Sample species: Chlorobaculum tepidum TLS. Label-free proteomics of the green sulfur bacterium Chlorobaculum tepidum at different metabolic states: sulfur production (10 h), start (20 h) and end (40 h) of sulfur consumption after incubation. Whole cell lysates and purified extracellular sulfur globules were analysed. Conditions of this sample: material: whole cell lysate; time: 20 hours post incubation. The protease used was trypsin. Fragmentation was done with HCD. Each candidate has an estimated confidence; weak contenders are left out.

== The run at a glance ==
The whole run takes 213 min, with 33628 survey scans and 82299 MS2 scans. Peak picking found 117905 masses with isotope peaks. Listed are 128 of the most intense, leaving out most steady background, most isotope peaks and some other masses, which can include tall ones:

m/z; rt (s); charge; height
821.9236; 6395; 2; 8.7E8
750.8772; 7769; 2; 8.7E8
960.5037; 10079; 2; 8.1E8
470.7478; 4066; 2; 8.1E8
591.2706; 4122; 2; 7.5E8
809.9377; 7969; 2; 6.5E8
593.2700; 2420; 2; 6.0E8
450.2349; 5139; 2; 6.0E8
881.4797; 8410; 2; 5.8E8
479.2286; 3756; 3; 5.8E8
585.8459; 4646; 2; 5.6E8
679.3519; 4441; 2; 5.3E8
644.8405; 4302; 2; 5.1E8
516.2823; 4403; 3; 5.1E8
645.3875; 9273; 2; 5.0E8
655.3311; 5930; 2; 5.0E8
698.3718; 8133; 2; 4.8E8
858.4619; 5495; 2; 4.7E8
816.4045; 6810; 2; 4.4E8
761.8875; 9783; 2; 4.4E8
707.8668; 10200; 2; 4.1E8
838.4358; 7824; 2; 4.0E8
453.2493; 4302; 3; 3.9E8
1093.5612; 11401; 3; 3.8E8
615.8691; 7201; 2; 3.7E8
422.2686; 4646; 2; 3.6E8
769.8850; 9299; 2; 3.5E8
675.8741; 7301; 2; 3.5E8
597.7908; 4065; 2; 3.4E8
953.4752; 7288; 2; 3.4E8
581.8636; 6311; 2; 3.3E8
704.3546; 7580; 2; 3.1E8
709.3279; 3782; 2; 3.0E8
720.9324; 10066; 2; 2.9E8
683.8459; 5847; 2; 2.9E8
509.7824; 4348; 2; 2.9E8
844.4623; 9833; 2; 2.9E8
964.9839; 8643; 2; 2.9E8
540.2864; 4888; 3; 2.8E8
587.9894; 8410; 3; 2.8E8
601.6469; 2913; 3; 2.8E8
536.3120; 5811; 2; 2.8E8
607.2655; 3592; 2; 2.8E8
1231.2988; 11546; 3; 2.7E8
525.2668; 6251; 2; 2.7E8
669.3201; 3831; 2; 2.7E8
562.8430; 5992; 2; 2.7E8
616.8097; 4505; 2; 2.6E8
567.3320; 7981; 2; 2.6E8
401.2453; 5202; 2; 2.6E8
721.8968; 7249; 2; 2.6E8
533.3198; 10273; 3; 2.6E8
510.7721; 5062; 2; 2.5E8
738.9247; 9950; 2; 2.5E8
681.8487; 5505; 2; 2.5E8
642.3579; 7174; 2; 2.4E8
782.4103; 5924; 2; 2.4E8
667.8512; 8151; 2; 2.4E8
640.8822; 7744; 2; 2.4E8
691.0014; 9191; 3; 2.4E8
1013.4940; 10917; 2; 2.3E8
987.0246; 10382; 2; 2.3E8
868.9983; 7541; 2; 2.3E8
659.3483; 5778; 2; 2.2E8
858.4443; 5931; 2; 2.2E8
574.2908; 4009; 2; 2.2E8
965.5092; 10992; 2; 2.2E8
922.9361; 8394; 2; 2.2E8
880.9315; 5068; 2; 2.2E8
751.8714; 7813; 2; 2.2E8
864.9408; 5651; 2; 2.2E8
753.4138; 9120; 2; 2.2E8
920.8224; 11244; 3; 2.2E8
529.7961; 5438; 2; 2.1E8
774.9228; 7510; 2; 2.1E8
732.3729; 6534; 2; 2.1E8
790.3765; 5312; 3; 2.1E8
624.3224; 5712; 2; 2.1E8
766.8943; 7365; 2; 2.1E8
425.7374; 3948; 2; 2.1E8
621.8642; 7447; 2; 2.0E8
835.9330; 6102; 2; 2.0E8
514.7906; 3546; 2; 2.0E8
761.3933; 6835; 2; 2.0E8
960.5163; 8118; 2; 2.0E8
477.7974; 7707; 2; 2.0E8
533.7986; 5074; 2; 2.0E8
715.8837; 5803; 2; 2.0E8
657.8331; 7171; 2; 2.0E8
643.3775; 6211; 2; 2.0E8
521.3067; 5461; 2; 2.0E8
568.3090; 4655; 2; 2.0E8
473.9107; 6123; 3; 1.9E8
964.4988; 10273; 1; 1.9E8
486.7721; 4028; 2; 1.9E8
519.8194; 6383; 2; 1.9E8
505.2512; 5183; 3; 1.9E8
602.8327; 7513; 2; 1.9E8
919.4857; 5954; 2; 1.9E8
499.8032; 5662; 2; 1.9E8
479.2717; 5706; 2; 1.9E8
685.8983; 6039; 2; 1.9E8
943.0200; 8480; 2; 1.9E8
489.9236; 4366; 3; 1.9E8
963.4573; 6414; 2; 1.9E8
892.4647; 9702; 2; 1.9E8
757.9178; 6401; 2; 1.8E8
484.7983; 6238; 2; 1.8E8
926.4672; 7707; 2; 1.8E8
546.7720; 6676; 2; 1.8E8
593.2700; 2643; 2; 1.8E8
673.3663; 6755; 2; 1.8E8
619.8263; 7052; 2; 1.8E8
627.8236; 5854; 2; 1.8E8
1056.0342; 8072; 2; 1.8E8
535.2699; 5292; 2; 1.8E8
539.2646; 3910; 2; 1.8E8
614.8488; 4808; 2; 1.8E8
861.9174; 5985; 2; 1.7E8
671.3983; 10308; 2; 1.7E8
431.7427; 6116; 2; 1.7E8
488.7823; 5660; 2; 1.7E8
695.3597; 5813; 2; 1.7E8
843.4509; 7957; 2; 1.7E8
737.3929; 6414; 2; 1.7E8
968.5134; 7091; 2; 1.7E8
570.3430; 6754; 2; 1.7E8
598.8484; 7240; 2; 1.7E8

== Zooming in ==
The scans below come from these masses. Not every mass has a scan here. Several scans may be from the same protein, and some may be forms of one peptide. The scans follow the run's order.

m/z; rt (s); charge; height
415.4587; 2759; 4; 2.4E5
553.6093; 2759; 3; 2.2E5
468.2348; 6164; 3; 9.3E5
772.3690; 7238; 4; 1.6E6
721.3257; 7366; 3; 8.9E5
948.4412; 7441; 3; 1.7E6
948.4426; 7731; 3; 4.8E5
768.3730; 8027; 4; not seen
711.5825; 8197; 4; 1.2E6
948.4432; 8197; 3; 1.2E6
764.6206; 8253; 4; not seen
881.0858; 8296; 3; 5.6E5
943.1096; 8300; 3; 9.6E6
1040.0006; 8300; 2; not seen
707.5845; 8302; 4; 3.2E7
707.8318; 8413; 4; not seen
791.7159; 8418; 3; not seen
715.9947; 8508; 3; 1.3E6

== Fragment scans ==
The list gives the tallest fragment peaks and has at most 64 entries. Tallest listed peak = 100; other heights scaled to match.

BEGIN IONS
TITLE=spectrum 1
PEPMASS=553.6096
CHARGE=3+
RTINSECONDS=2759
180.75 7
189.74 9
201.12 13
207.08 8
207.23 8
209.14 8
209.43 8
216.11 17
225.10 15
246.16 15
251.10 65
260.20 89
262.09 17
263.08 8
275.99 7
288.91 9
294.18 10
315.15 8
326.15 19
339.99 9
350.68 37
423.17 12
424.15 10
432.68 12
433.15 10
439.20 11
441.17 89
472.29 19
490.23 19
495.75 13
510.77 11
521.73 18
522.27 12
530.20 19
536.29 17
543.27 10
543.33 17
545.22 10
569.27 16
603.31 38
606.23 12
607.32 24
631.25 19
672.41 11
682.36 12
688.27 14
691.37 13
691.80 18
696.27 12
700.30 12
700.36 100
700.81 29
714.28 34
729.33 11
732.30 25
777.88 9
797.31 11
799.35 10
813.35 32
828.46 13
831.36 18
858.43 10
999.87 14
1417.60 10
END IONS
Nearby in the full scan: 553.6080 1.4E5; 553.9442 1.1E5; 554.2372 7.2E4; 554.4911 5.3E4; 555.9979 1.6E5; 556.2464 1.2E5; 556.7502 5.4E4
Annotated peaks:
260.20,y2 +IK
603.31,y6
700.36,y7 +P
350.68,y7^2
828.46,y8 +K
530.20,b4
631.25,b5 +T
732.30,b6 +T
831.36,b7 +V
682.36,y7-H2O
714.28,b6-H2O
813.35,b7-H2O
691.80,b13-NH3^2
251.10,a2
201.12,internal TV
326.15,internal PGGN
441.17,internal PGGND
Top candidate: DYNHTTVKPGGNDIK
ID confidence: 0.99

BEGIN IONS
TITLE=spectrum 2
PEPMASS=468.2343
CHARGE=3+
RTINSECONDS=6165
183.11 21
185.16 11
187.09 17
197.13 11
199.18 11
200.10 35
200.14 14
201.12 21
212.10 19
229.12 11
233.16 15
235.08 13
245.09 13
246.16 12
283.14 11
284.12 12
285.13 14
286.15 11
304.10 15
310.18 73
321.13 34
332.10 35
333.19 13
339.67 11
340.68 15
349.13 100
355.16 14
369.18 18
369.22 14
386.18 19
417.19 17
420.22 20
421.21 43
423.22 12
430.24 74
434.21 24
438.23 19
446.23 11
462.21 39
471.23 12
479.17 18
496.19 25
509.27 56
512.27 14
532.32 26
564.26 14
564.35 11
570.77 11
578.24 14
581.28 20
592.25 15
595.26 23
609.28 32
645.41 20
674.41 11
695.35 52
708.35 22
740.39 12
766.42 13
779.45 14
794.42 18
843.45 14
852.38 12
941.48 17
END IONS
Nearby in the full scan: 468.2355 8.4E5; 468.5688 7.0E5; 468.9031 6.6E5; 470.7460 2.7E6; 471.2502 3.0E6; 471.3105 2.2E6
Annotated peaks:
310.18,y2 +YK
438.23,y3 +Q
509.27,y4 +A
695.35,y5 +W
794.42,y6 +V
941.48,y7 +F
462.21,b4
609.28,b5 +F
708.35,b6 +V
420.22,y3-H2O
421.21,y3-NH3
339.67,y5-NH3^2
592.25,b5-NH3
183.11,a2
434.21,a4
581.28,a5
349.13,internal N[Ammonia-loss]NH
386.18,internal WAQ
496.19,internal N[Ammonia-loss]NHF
Top candidate: LN[Ammonia-loss]NHFVWAQYK
ID confidence: 0.35
Could also be: LNN[Ammonia-loss]HFVWAQYK (0.35)
Too few site-determining ions to place the modification firmly.

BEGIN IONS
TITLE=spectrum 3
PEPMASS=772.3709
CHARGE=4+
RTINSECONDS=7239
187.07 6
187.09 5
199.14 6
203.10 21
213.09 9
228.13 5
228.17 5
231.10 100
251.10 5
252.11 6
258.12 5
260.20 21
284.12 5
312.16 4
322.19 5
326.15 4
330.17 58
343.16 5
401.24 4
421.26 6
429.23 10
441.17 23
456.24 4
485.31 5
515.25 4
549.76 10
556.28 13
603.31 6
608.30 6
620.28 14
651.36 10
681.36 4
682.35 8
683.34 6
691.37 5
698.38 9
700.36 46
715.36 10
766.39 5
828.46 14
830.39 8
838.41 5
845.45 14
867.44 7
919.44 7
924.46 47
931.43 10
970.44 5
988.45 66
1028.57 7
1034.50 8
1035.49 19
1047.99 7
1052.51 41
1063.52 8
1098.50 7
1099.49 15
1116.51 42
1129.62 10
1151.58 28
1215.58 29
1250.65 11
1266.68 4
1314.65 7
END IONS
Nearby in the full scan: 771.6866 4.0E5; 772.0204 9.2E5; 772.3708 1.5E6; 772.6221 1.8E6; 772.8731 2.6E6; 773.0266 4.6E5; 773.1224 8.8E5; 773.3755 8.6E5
Annotated peaks:
260.20,y2 +IK
603.31,y6
700.36,y7 +P
828.46,y8 +K
1028.57,y10 +TV
1129.62,y11 +T
1266.68,y12 +H
1047.99,y18^2
228.17,b2 +VK
698.38,b7
845.45,b8 +F
1063.52,b10 +M[Oxidation]A
682.35,y7-H2O
681.36,b7-NH3
Top candidate: VKGEIGNFM[Oxidation]AW[Oxidation]YDYNHTTVKPGGNDIK
ID confidence: 0.30
Could also be: VKGEIGNFM[Oxidation]AWYDYNH[Oxidation]TTVKPGGNDIK (0.05)
Too few site-determining ions to place the modification firmly.

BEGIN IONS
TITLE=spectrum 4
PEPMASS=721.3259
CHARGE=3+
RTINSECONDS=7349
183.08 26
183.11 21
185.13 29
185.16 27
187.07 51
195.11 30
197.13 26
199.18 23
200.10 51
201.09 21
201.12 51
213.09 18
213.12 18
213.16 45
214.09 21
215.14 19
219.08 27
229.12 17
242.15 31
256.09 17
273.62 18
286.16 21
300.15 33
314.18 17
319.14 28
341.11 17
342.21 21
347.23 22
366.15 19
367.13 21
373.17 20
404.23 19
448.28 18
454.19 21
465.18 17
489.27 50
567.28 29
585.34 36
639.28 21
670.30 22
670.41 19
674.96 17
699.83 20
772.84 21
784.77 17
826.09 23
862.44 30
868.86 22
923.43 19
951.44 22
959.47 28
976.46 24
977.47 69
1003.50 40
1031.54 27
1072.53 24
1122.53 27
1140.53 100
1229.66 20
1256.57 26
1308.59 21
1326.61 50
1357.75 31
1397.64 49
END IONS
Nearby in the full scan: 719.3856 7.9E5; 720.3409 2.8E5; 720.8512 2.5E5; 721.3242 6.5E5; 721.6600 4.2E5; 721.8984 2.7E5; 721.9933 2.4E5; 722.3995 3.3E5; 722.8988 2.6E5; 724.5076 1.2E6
Annotated peaks:
347.23,y3 +TVK
448.28,y4 +T
585.34,y5 +H
862.44,y7 +YN
977.47,y8 +D
1140.53,y9 +Y
1326.61,y10 +W
1397.64,y11 +A
772.84,y12^2 +M[Oxidation]
187.07,b2 +GE
300.15,b3 +I
959.47,y8-H2O
1122.53,y9-H2O
1308.59,y10-H2O
454.19,b5-NH3
319.14,internal GNF
366.15,internal FM[Oxidation]A
465.18,internal WYD
Top candidate: GEIGNFM[Oxidation]AWYDYNHTTVK
ID confidence: 0.99

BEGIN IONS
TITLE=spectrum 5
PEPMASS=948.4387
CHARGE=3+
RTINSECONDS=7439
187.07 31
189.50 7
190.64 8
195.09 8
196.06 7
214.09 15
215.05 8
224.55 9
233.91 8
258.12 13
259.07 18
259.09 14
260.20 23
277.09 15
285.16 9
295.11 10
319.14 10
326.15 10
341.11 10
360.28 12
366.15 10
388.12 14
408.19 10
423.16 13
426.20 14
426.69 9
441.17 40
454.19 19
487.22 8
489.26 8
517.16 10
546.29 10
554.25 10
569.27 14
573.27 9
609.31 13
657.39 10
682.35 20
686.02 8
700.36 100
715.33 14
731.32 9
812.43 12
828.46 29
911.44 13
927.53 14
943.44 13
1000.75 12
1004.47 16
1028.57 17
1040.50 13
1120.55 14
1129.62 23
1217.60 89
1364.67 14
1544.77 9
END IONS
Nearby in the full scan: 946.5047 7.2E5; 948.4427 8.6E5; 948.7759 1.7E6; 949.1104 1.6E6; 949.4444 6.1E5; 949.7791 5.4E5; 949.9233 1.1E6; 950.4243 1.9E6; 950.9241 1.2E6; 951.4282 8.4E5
Compared with scan 4, this peptide measures about 681.34 Da heavier. Recurring here: scan 4's b2. Shifted by that mass: that scan's y3 to 1028.57 (y10 here), y4 to 1129.62 (y11 here).
Annotated peaks:
260.20,y2 +IK
489.26,y4 +ND
546.29,y5 +G
700.36,y7 +PG
828.46,y8 +K
927.53,y9 +V
1028.57,y10 +T
1129.62,y11 +T
911.44,y16^2
1004.47,y17^2 +W
187.07,b2 +GE
682.35,y7-H2O
454.19,b5-NH3
285.16,internal IGN
319.14,internal GNF
326.15,internal PGGN
366.15,internal FM[Oxidation]A
441.17,internal PGGND
554.25,internal PGGNDI
Top candidate: GEIGNFM[Oxidation]AWYDYNHTTVKPGGNDIK
ID confidence: 0.90

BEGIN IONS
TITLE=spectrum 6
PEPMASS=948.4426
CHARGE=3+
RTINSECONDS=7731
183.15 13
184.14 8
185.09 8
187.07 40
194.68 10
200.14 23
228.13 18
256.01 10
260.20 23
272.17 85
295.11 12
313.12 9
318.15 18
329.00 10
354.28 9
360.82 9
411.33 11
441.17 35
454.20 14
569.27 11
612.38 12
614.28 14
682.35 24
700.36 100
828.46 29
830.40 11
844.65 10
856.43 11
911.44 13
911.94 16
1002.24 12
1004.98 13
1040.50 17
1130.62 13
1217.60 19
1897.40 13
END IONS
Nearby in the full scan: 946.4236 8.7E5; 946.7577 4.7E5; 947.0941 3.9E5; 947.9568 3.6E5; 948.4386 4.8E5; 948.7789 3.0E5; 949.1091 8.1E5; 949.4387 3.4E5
Same precursor as scan 5, but 5 min later. The peaks in common include scan 5's b2, y2, y7, y8 and y16^2.
Annotated peaks:
260.20,y2 +IK
700.36,y7
828.46,y8 +K
911.44,y16^2
187.07,b2 +GE
682.35,y7-H2O
454.20,b5-NH3
441.17,internal PGGND
911.94,y16^2 isotope
Top candidate: GEIGNFM[Oxidation]AWYDYNHTTVKPGGNDIK
ID confidence: 0.60

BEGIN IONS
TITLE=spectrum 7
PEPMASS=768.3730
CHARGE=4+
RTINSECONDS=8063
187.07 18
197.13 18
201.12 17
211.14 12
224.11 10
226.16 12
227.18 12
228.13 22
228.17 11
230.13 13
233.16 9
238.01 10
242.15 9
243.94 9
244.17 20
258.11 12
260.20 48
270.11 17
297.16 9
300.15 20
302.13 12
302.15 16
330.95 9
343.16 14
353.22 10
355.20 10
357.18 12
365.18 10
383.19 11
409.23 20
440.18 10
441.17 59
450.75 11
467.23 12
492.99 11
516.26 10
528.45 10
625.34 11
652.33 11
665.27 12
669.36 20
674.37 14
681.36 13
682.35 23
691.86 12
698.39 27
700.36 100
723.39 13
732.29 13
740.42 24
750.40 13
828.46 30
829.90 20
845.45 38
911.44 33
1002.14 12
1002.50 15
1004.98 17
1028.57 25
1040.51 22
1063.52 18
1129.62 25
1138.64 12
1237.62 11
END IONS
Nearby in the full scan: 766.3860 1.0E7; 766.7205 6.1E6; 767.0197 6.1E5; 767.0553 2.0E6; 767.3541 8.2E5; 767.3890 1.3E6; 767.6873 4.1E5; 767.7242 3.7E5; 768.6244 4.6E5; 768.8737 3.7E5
Relative to scan 5, this peptide measures about 227.17 Da heavier. Shared peaks include that scan's y2, y7, y8, y10, y11 and y16^2.
Annotated peaks:
260.20,y2 +IK
700.36,y7
828.46,y8 +K
1028.57,y10 +TV
1129.62,y11 +T
829.90,y15^2
911.44,y16^2 +Y
228.17,b2 +VK
698.39,b7
845.45,b8 +F
1063.52,b10 +M[Oxidation]A
682.35,y7-H2O
211.14,b2-NH3
681.36,b7-NH3
300.15,internal GEI
343.16,internal NDI
357.18,internal GEIG
441.17,internal PGGND
Top candidate: VKGEIGNFM[Oxidation]AWYDYNHTTVKPGGNDIK
ID confidence: 0.90

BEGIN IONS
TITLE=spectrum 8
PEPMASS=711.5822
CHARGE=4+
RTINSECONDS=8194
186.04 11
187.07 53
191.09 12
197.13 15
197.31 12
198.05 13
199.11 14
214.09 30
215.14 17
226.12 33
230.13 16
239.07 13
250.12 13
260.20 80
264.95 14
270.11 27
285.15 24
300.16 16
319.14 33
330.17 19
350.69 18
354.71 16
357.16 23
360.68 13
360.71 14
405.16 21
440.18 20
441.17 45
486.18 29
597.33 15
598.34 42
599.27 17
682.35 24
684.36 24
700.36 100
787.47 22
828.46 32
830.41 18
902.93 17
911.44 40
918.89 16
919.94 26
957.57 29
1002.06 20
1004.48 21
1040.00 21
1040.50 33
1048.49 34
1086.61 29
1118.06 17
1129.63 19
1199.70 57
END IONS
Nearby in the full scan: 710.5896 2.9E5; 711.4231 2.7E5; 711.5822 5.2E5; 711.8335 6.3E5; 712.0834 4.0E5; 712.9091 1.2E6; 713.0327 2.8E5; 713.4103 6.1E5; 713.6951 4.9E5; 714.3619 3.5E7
The same neutral mass as scan 5, in a different charge state, but 13 min later. The peaks in common include that scan's b2, y2, y7, y8, y11, y16^2 and y17^2.
Annotated peaks:
260.20,y2 +IK
700.36,y7
350.69,y7^2
828.46,y8 +K
1129.63,y11 +TTV
911.44,y16^2
1004.48,y17^2 +W
1040.00,y18^2 +A
187.07,b2 +GE
300.16,b3 +I
682.35,y7-H2O
902.93,y16-NH3^2
285.15,internal IGN
319.14,internal GNF
405.16,internal M[Oxidation]AW
441.17,internal PGGND
1040.50,y18^2 isotope
Top candidate: GEIGNFM[Oxidation]AWYDYNHTTVKPGGNDIK
ID confidence: 0.90

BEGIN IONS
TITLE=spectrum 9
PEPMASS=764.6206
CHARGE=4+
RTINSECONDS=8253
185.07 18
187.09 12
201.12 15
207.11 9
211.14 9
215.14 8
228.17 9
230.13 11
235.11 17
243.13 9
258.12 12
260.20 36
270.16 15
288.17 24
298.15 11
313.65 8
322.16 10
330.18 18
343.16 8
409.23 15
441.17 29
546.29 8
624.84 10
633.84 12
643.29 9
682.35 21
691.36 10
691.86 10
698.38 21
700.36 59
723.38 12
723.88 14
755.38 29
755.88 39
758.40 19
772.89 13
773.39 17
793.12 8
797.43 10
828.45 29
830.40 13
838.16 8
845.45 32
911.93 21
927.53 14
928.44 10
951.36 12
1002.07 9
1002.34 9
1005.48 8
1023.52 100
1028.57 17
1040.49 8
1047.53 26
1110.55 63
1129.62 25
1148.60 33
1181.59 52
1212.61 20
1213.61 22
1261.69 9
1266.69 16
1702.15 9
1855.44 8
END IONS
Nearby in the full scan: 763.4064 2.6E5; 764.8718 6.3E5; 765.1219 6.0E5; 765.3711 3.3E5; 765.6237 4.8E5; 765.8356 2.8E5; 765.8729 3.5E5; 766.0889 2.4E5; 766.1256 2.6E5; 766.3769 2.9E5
Relative to scan 7, the neutral mass is about 15.01 Da lighter. Shared peaks include scan 7's b2, b7, b8, y2, y7, y8, y10 and y11.
Annotated peaks:
260.20,y2 +IK
546.29,y5 +GND
700.36,y7 +PG
828.45,y8 +K
927.53,y9 +V
1028.57,y10 +T
1129.62,y11 +T
1266.69,y12 +H
633.84,y12^2
691.36,y13^2 +N[Deamidated]
772.89,y14^2 +Y
830.40,y15^2 +D
911.93,y16^2 +Y
1040.49,y18^2 +AW
228.17,b2 +VK
698.38,b7
845.45,b8 +F
1047.53,b10 +MA
682.35,y7-H2O
624.84,y12-H2O^2
211.14,b2-NH3
343.16,internal NDI
441.17,internal PGGND
691.86,y13^2 isotope
773.39,y14^2 isotope
Top candidate: VKGEIGNFMAWYDYN[Deamidated]HTTVKPGGNDIK
ID confidence: 0.98

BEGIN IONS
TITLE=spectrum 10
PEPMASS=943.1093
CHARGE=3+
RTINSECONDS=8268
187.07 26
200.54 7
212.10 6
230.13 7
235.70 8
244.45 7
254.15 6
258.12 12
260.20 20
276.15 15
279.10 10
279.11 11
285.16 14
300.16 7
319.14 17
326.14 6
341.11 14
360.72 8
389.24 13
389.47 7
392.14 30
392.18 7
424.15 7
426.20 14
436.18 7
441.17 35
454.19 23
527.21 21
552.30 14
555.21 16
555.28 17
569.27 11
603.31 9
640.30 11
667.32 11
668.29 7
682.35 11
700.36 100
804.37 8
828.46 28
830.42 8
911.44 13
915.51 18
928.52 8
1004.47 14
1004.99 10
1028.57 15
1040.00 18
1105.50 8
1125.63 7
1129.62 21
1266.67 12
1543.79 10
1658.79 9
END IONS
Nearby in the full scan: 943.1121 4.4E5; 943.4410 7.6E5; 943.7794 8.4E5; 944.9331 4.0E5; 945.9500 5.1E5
Compared with scan 5, the neutral mass is about 15.99 Da lighter. Recurring here: that scan's b2, y2, y7, y8, y10, y11, y16^2 and y17^2.
Annotated peaks:
260.20,y2 +IK
603.31,y6
700.36,y7 +P
828.46,y8 +K
1028.57,y10 +TV
1129.62,y11 +T
1266.67,y12 +H
1543.79,y14 +YN
1658.79,y15 +D
911.44,y16^2 +Y
1004.47,y17^2 +W
1040.00,y18^2 +A
1105.50,y19^2 +M
187.07,b2 +GE
300.16,b3 +I
682.35,y7-H2O
454.19,b5-NH3
212.10,internal PGG
230.13,internal AW-CO
258.12,internal AW
279.10,internal YD
279.11,internal FM
285.16,internal IGN
319.14,internal GNF
326.14,internal PGGN
441.17,internal PGGND
Top candidate: GEIGNFMAWYDYNHTTVKPGGNDIK
ID confidence: 0.99

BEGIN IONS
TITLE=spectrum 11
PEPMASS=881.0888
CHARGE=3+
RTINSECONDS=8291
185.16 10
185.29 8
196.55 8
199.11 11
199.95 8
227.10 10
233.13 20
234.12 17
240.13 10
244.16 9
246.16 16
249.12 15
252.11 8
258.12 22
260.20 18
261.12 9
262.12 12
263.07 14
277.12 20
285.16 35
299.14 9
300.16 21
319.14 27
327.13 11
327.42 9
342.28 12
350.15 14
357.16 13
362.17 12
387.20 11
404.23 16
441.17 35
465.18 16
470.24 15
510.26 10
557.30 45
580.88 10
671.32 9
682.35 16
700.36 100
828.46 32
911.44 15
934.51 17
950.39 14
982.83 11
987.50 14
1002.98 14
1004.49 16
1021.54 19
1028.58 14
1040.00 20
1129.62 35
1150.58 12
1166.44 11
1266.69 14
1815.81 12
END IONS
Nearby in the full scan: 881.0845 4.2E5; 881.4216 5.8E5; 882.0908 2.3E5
Against scan 10, this peptide measures about 186.06 Da lighter. Recurring here: scan 10's y7, y8, y10, y11, y12, y16^2, y17^2 and y18^2.
Annotated peaks:
260.20,y2 +IK
700.36,y7
828.46,y8 +K
1028.58,y10 +TV
1129.62,y11 +T
1266.69,y12 +H
911.44,y16^2
1004.49,y17^2 +W
1040.00,y18^2 +A
285.16,b3 +IGN
682.35,y7-H2O
319.14,internal GNF
441.17,internal PGGND
465.18,internal WYD
Top candidate: IGNFMAWYDYNHTTVKPGGNDIK
ID confidence: 0.90

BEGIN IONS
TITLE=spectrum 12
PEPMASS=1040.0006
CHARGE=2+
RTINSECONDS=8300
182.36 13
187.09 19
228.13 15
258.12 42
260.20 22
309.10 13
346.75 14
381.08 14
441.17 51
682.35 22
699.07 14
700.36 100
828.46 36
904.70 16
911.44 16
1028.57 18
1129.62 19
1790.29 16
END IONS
Compared with scan 1, the neutral mass is about 420.18 Da heavier. Recurring here: scan 1's y2, y7 and y8.
Annotated peaks:
260.20,y2 +IK
700.36,y7
828.46,y8 +K
1028.57,y10 +TV
1129.62,y11 +T
911.44,y16^2
258.12,b2 +AW
682.35,y7-H2O
441.17,internal PGGND
Top candidate: AWYDYNHTTVKPGGNDIK
ID confidence: 0.90

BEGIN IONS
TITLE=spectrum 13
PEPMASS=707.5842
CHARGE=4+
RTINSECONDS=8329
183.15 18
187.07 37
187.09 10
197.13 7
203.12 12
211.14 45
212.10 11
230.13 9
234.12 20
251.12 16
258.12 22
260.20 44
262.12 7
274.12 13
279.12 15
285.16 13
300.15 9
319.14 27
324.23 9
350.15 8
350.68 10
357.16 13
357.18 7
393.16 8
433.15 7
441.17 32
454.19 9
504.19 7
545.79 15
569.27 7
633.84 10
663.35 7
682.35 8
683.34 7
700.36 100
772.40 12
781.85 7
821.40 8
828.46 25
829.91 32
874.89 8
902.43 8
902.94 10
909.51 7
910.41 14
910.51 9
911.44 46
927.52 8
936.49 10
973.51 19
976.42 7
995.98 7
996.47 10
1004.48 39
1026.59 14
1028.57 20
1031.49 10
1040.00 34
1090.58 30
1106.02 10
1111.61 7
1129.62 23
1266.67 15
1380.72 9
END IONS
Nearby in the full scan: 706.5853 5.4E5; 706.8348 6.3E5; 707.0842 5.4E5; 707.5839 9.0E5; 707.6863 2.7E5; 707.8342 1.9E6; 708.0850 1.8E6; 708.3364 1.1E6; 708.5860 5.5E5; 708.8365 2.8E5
Same neutral mass as scan 10, in a different charge state. Shared peaks include that scan's y7, y8, y10, y11, y12, y16^2, y17^2 and y18^2.
Annotated peaks:
260.20,y2 +IK
700.36,y7
350.68,y7^2
828.46,y8 +K
927.52,y9 +V
1028.57,y10 +T
1129.62,y11 +T
1266.67,y12 +H
633.84,y12^2
1380.72,y13 +N
772.40,y14^2 +Y
829.91,y15^2 +D
911.44,y16^2 +Y
1004.48,y17^2 +W
1040.00,y18^2 +A
187.07,b2 +GE
300.15,b3 +I
357.18,b4 +G
682.35,y7-H2O
683.34,y7-NH3
909.51,y9-H2O
1111.61,y11-H2O
821.40,y15-NH3^2
902.43,y16-H2O^2
995.98,y17-NH3^2
1031.49,y18-NH3^2
454.19,b5-NH3
212.10,internal PGG
230.13,internal AW-CO
234.12,internal NF-CO
251.12,internal FM-CO
258.12,internal AW
262.12,internal NF
279.12,internal FM
285.16,internal IGN
319.14,internal GNF
350.15,internal WY
393.16,internal NFM
441.17,internal PGGND
902.94,y16-H2O^2 isotope
996.47,y17-NH3^2 isotope
Top candidate: GEIGNFMAWYDYNHTTVKPGGNDIK
ID confidence: 0.99

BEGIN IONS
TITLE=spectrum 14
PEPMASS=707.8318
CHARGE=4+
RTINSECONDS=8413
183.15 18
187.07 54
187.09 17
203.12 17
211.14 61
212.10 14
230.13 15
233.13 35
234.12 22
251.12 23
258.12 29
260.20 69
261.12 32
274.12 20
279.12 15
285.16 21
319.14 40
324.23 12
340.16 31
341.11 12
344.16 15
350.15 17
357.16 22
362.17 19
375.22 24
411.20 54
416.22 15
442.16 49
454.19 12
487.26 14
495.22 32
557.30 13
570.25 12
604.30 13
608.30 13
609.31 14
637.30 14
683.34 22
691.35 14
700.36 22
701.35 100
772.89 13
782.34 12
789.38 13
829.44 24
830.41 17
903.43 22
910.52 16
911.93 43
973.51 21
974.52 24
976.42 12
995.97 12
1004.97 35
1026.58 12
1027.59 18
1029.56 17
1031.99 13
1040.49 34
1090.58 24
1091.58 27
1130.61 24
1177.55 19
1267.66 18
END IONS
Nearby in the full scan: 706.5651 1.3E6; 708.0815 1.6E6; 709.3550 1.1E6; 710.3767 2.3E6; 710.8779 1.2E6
Against scan 13, this peptide measures about 0.99 Da heavier. Shared peaks include that scan's b2 and y2. Shifted by that mass: scan 13's y7 to 701.35, y8 to 829.44, y10 to 1029.56, y11 to 1130.61, y12 to 1267.66.
Annotated peaks:
260.20,y2 +IK
375.22,y3 +D
604.30,y6 +GGN[Deamidated]
701.35,y7 +P
829.44,y8 +K
1029.56,y10 +TV
1130.61,y11 +T
1267.66,y12 +H
691.35,y13^2 +N
772.89,y14^2 +Y
830.41,y15^2 +D
911.93,y16^2 +Y
1004.97,y17^2 +W
1040.49,y18^2 +A
187.07,b2 +GE
683.34,y7-H2O
903.43,y16-NH3^2
995.97,y17-H2O^2
1031.99,y18-NH3^2
454.19,b5-NH3
212.10,internal PGG
285.16,internal IGN
319.14,internal GNF
340.16,internal HTT
350.15,internal FMA
442.16,internal PGGN[Deamidated]D
Top candidate: GEIGNFMAWYDYNHTTVKPGGN[Deamidated]DIK
ID confidence: 0.95

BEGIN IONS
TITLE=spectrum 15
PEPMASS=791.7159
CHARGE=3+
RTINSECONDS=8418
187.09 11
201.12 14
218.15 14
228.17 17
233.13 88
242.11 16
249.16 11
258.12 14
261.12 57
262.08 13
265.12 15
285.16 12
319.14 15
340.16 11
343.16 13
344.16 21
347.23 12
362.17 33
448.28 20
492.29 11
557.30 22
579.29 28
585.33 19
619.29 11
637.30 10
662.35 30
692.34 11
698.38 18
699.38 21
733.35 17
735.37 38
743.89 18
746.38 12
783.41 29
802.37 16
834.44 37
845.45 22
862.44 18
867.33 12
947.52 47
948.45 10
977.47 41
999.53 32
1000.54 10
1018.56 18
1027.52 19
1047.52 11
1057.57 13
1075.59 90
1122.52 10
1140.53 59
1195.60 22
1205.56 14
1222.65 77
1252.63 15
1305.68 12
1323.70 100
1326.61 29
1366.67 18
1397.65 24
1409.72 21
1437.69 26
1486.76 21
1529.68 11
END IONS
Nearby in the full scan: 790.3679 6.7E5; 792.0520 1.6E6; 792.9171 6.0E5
Relative to scan 4, this peptide measures about 211.17 Da heavier. Recurring here: scan 4's y3, y4, y5, y7, y8, y9, y10 and y11.
Annotated peaks:
347.23,y3 +TVK
448.28,y4 +T
585.33,y5 +H
699.38,y6 +N
862.44,y7 +Y
977.47,y8 +D
1140.53,y9 +Y
1326.61,y10 +W
1397.65,y11 +A
228.17,b2 +VK
698.38,b7
845.45,b8 +F
1047.52,b10 +MA
1122.52,y9-H2O
285.16,internal IGN
319.14,internal GNF
340.16,internal HTT
Top candidate: VKGEIGNFMAWYDYNHTTVK
ID confidence: 0.99

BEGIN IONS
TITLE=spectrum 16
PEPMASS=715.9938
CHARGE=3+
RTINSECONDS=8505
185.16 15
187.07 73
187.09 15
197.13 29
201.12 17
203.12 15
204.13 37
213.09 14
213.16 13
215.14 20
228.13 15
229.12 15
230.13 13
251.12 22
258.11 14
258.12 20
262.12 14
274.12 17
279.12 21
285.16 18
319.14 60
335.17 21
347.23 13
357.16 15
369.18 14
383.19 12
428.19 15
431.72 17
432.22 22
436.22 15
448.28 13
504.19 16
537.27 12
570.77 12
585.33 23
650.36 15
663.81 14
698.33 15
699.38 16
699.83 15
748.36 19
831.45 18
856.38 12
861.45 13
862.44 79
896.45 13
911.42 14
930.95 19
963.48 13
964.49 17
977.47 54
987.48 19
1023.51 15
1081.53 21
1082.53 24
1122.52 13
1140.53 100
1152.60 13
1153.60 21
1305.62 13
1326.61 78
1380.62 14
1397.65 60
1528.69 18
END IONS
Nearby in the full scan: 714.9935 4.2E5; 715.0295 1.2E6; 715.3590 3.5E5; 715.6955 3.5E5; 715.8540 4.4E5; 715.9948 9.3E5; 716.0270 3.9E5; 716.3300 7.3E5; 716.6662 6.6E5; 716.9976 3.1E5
Against scan 4, this peptide measures about 16.00 Da lighter. The peaks in common include that scan's y3, y4, y5, y7, y8, y9, y10 and y11.
Annotated peaks:
347.23,y3 +TVK
448.28,y4 +T
585.33,y5 +H
699.38,y6 +N
862.44,y7 +Y
431.72,y7^2
977.47,y8 +D
1140.53,y9 +Y
570.77,y9^2
1326.61,y10 +W
663.81,y10^2
1397.65,y11 +A
1528.69,y12 +M
187.07,b2 +GE
1122.52,y9-H2O
1380.62,y11-NH3
201.12,internal TV
230.13,internal AW-CO
251.12,internal FM-CO
258.12,internal AW
262.12,internal NF
279.12,internal FM
285.16,internal IGN
319.14,internal GNF
432.22,internal IGNF
Top candidate: GEIGNFMAWYDYNHTTVK
ID confidence: 0.99

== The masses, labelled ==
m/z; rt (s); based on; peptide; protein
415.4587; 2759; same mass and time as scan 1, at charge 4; DYNHTTVKPGGNDIK; Uncharacterized protein (Q8KBI3)
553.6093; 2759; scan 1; DYNHTTVKPGGNDIK; Uncharacterized protein (Q8KBI3)
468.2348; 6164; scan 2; LN[Ammonia-loss]NHFVWAQYK (only a guess); Uncharacterized protein (Q8KBI3), if the peptide is right
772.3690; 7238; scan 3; VKGEIGNFM[Oxidation]AW[Oxidation]YDYNHTTVKPGGNDIK (only a guess); Uncharacterized protein (Q8KBI3), if the peptide is right
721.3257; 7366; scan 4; GEIGNFM[Oxidation]AWYDYNHTTVK; Uncharacterized protein (Q8KBI3)
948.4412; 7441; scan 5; GEIGNFM[Oxidation]AWYDYNHTTVKPGGNDIK; Uncharacterized protein (Q8KBI3)
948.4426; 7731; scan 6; GEIGNFM[Oxidation]AWYDYNHTTVKPGGNDIK (uncertain); Uncharacterized protein (Q8KBI3), if the peptide is right
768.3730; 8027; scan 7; VKGEIGNFM[Oxidation]AWYDYNHTTVKPGGNDIK; Uncharacterized protein (Q8KBI3)
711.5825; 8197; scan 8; GEIGNFM[Oxidation]AWYDYNHTTVKPGGNDIK; Uncharacterized protein (Q8KBI3)
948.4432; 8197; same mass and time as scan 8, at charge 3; GEIGNFM[Oxidation]AWYDYNHTTVKPGGNDIK; Uncharacterized protein (Q8KBI3)
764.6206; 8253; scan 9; VKGEIGNFMAWYDYN[Deamidated]HTTVKPGGNDIK; Uncharacterized protein (Q8KBI3)
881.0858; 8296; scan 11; IGNFMAWYDYNHTTVKPGGNDIK; Uncharacterized protein (Q8KBI3)
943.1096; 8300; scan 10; GEIGNFMAWYDYNHTTVKPGGNDIK; Uncharacterized protein (Q8KBI3)
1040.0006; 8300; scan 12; AWYDYNHTTVKPGGNDIK; Uncharacterized protein (Q8KBI3)
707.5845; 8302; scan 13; GEIGNFMAWYDYNHTTVKPGGNDIK; Uncharacterized protein (Q8KBI3)
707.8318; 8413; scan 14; GEIGNFMAWYDYNHTTVKPGGN[Deamidated]DIK; Uncharacterized protein (Q8KBI3)
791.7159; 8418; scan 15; VKGEIGNFMAWYDYNHTTVK; Uncharacterized protein (Q8KBI3)
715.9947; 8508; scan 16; GEIGNFMAWYDYNHTTVK; Uncharacterized protein (Q8KBI3)

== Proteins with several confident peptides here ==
- Scans 1, 4, 5, 7, 8, 9, 10, 11, 12, 13, 14, 15 and 16: 7 peptides of Uncharacterized protein (CT1804, Q8KBI3). These scans cover residues 303-329 of its 386 residues. Scans 2, 3 and 6 may belong here too.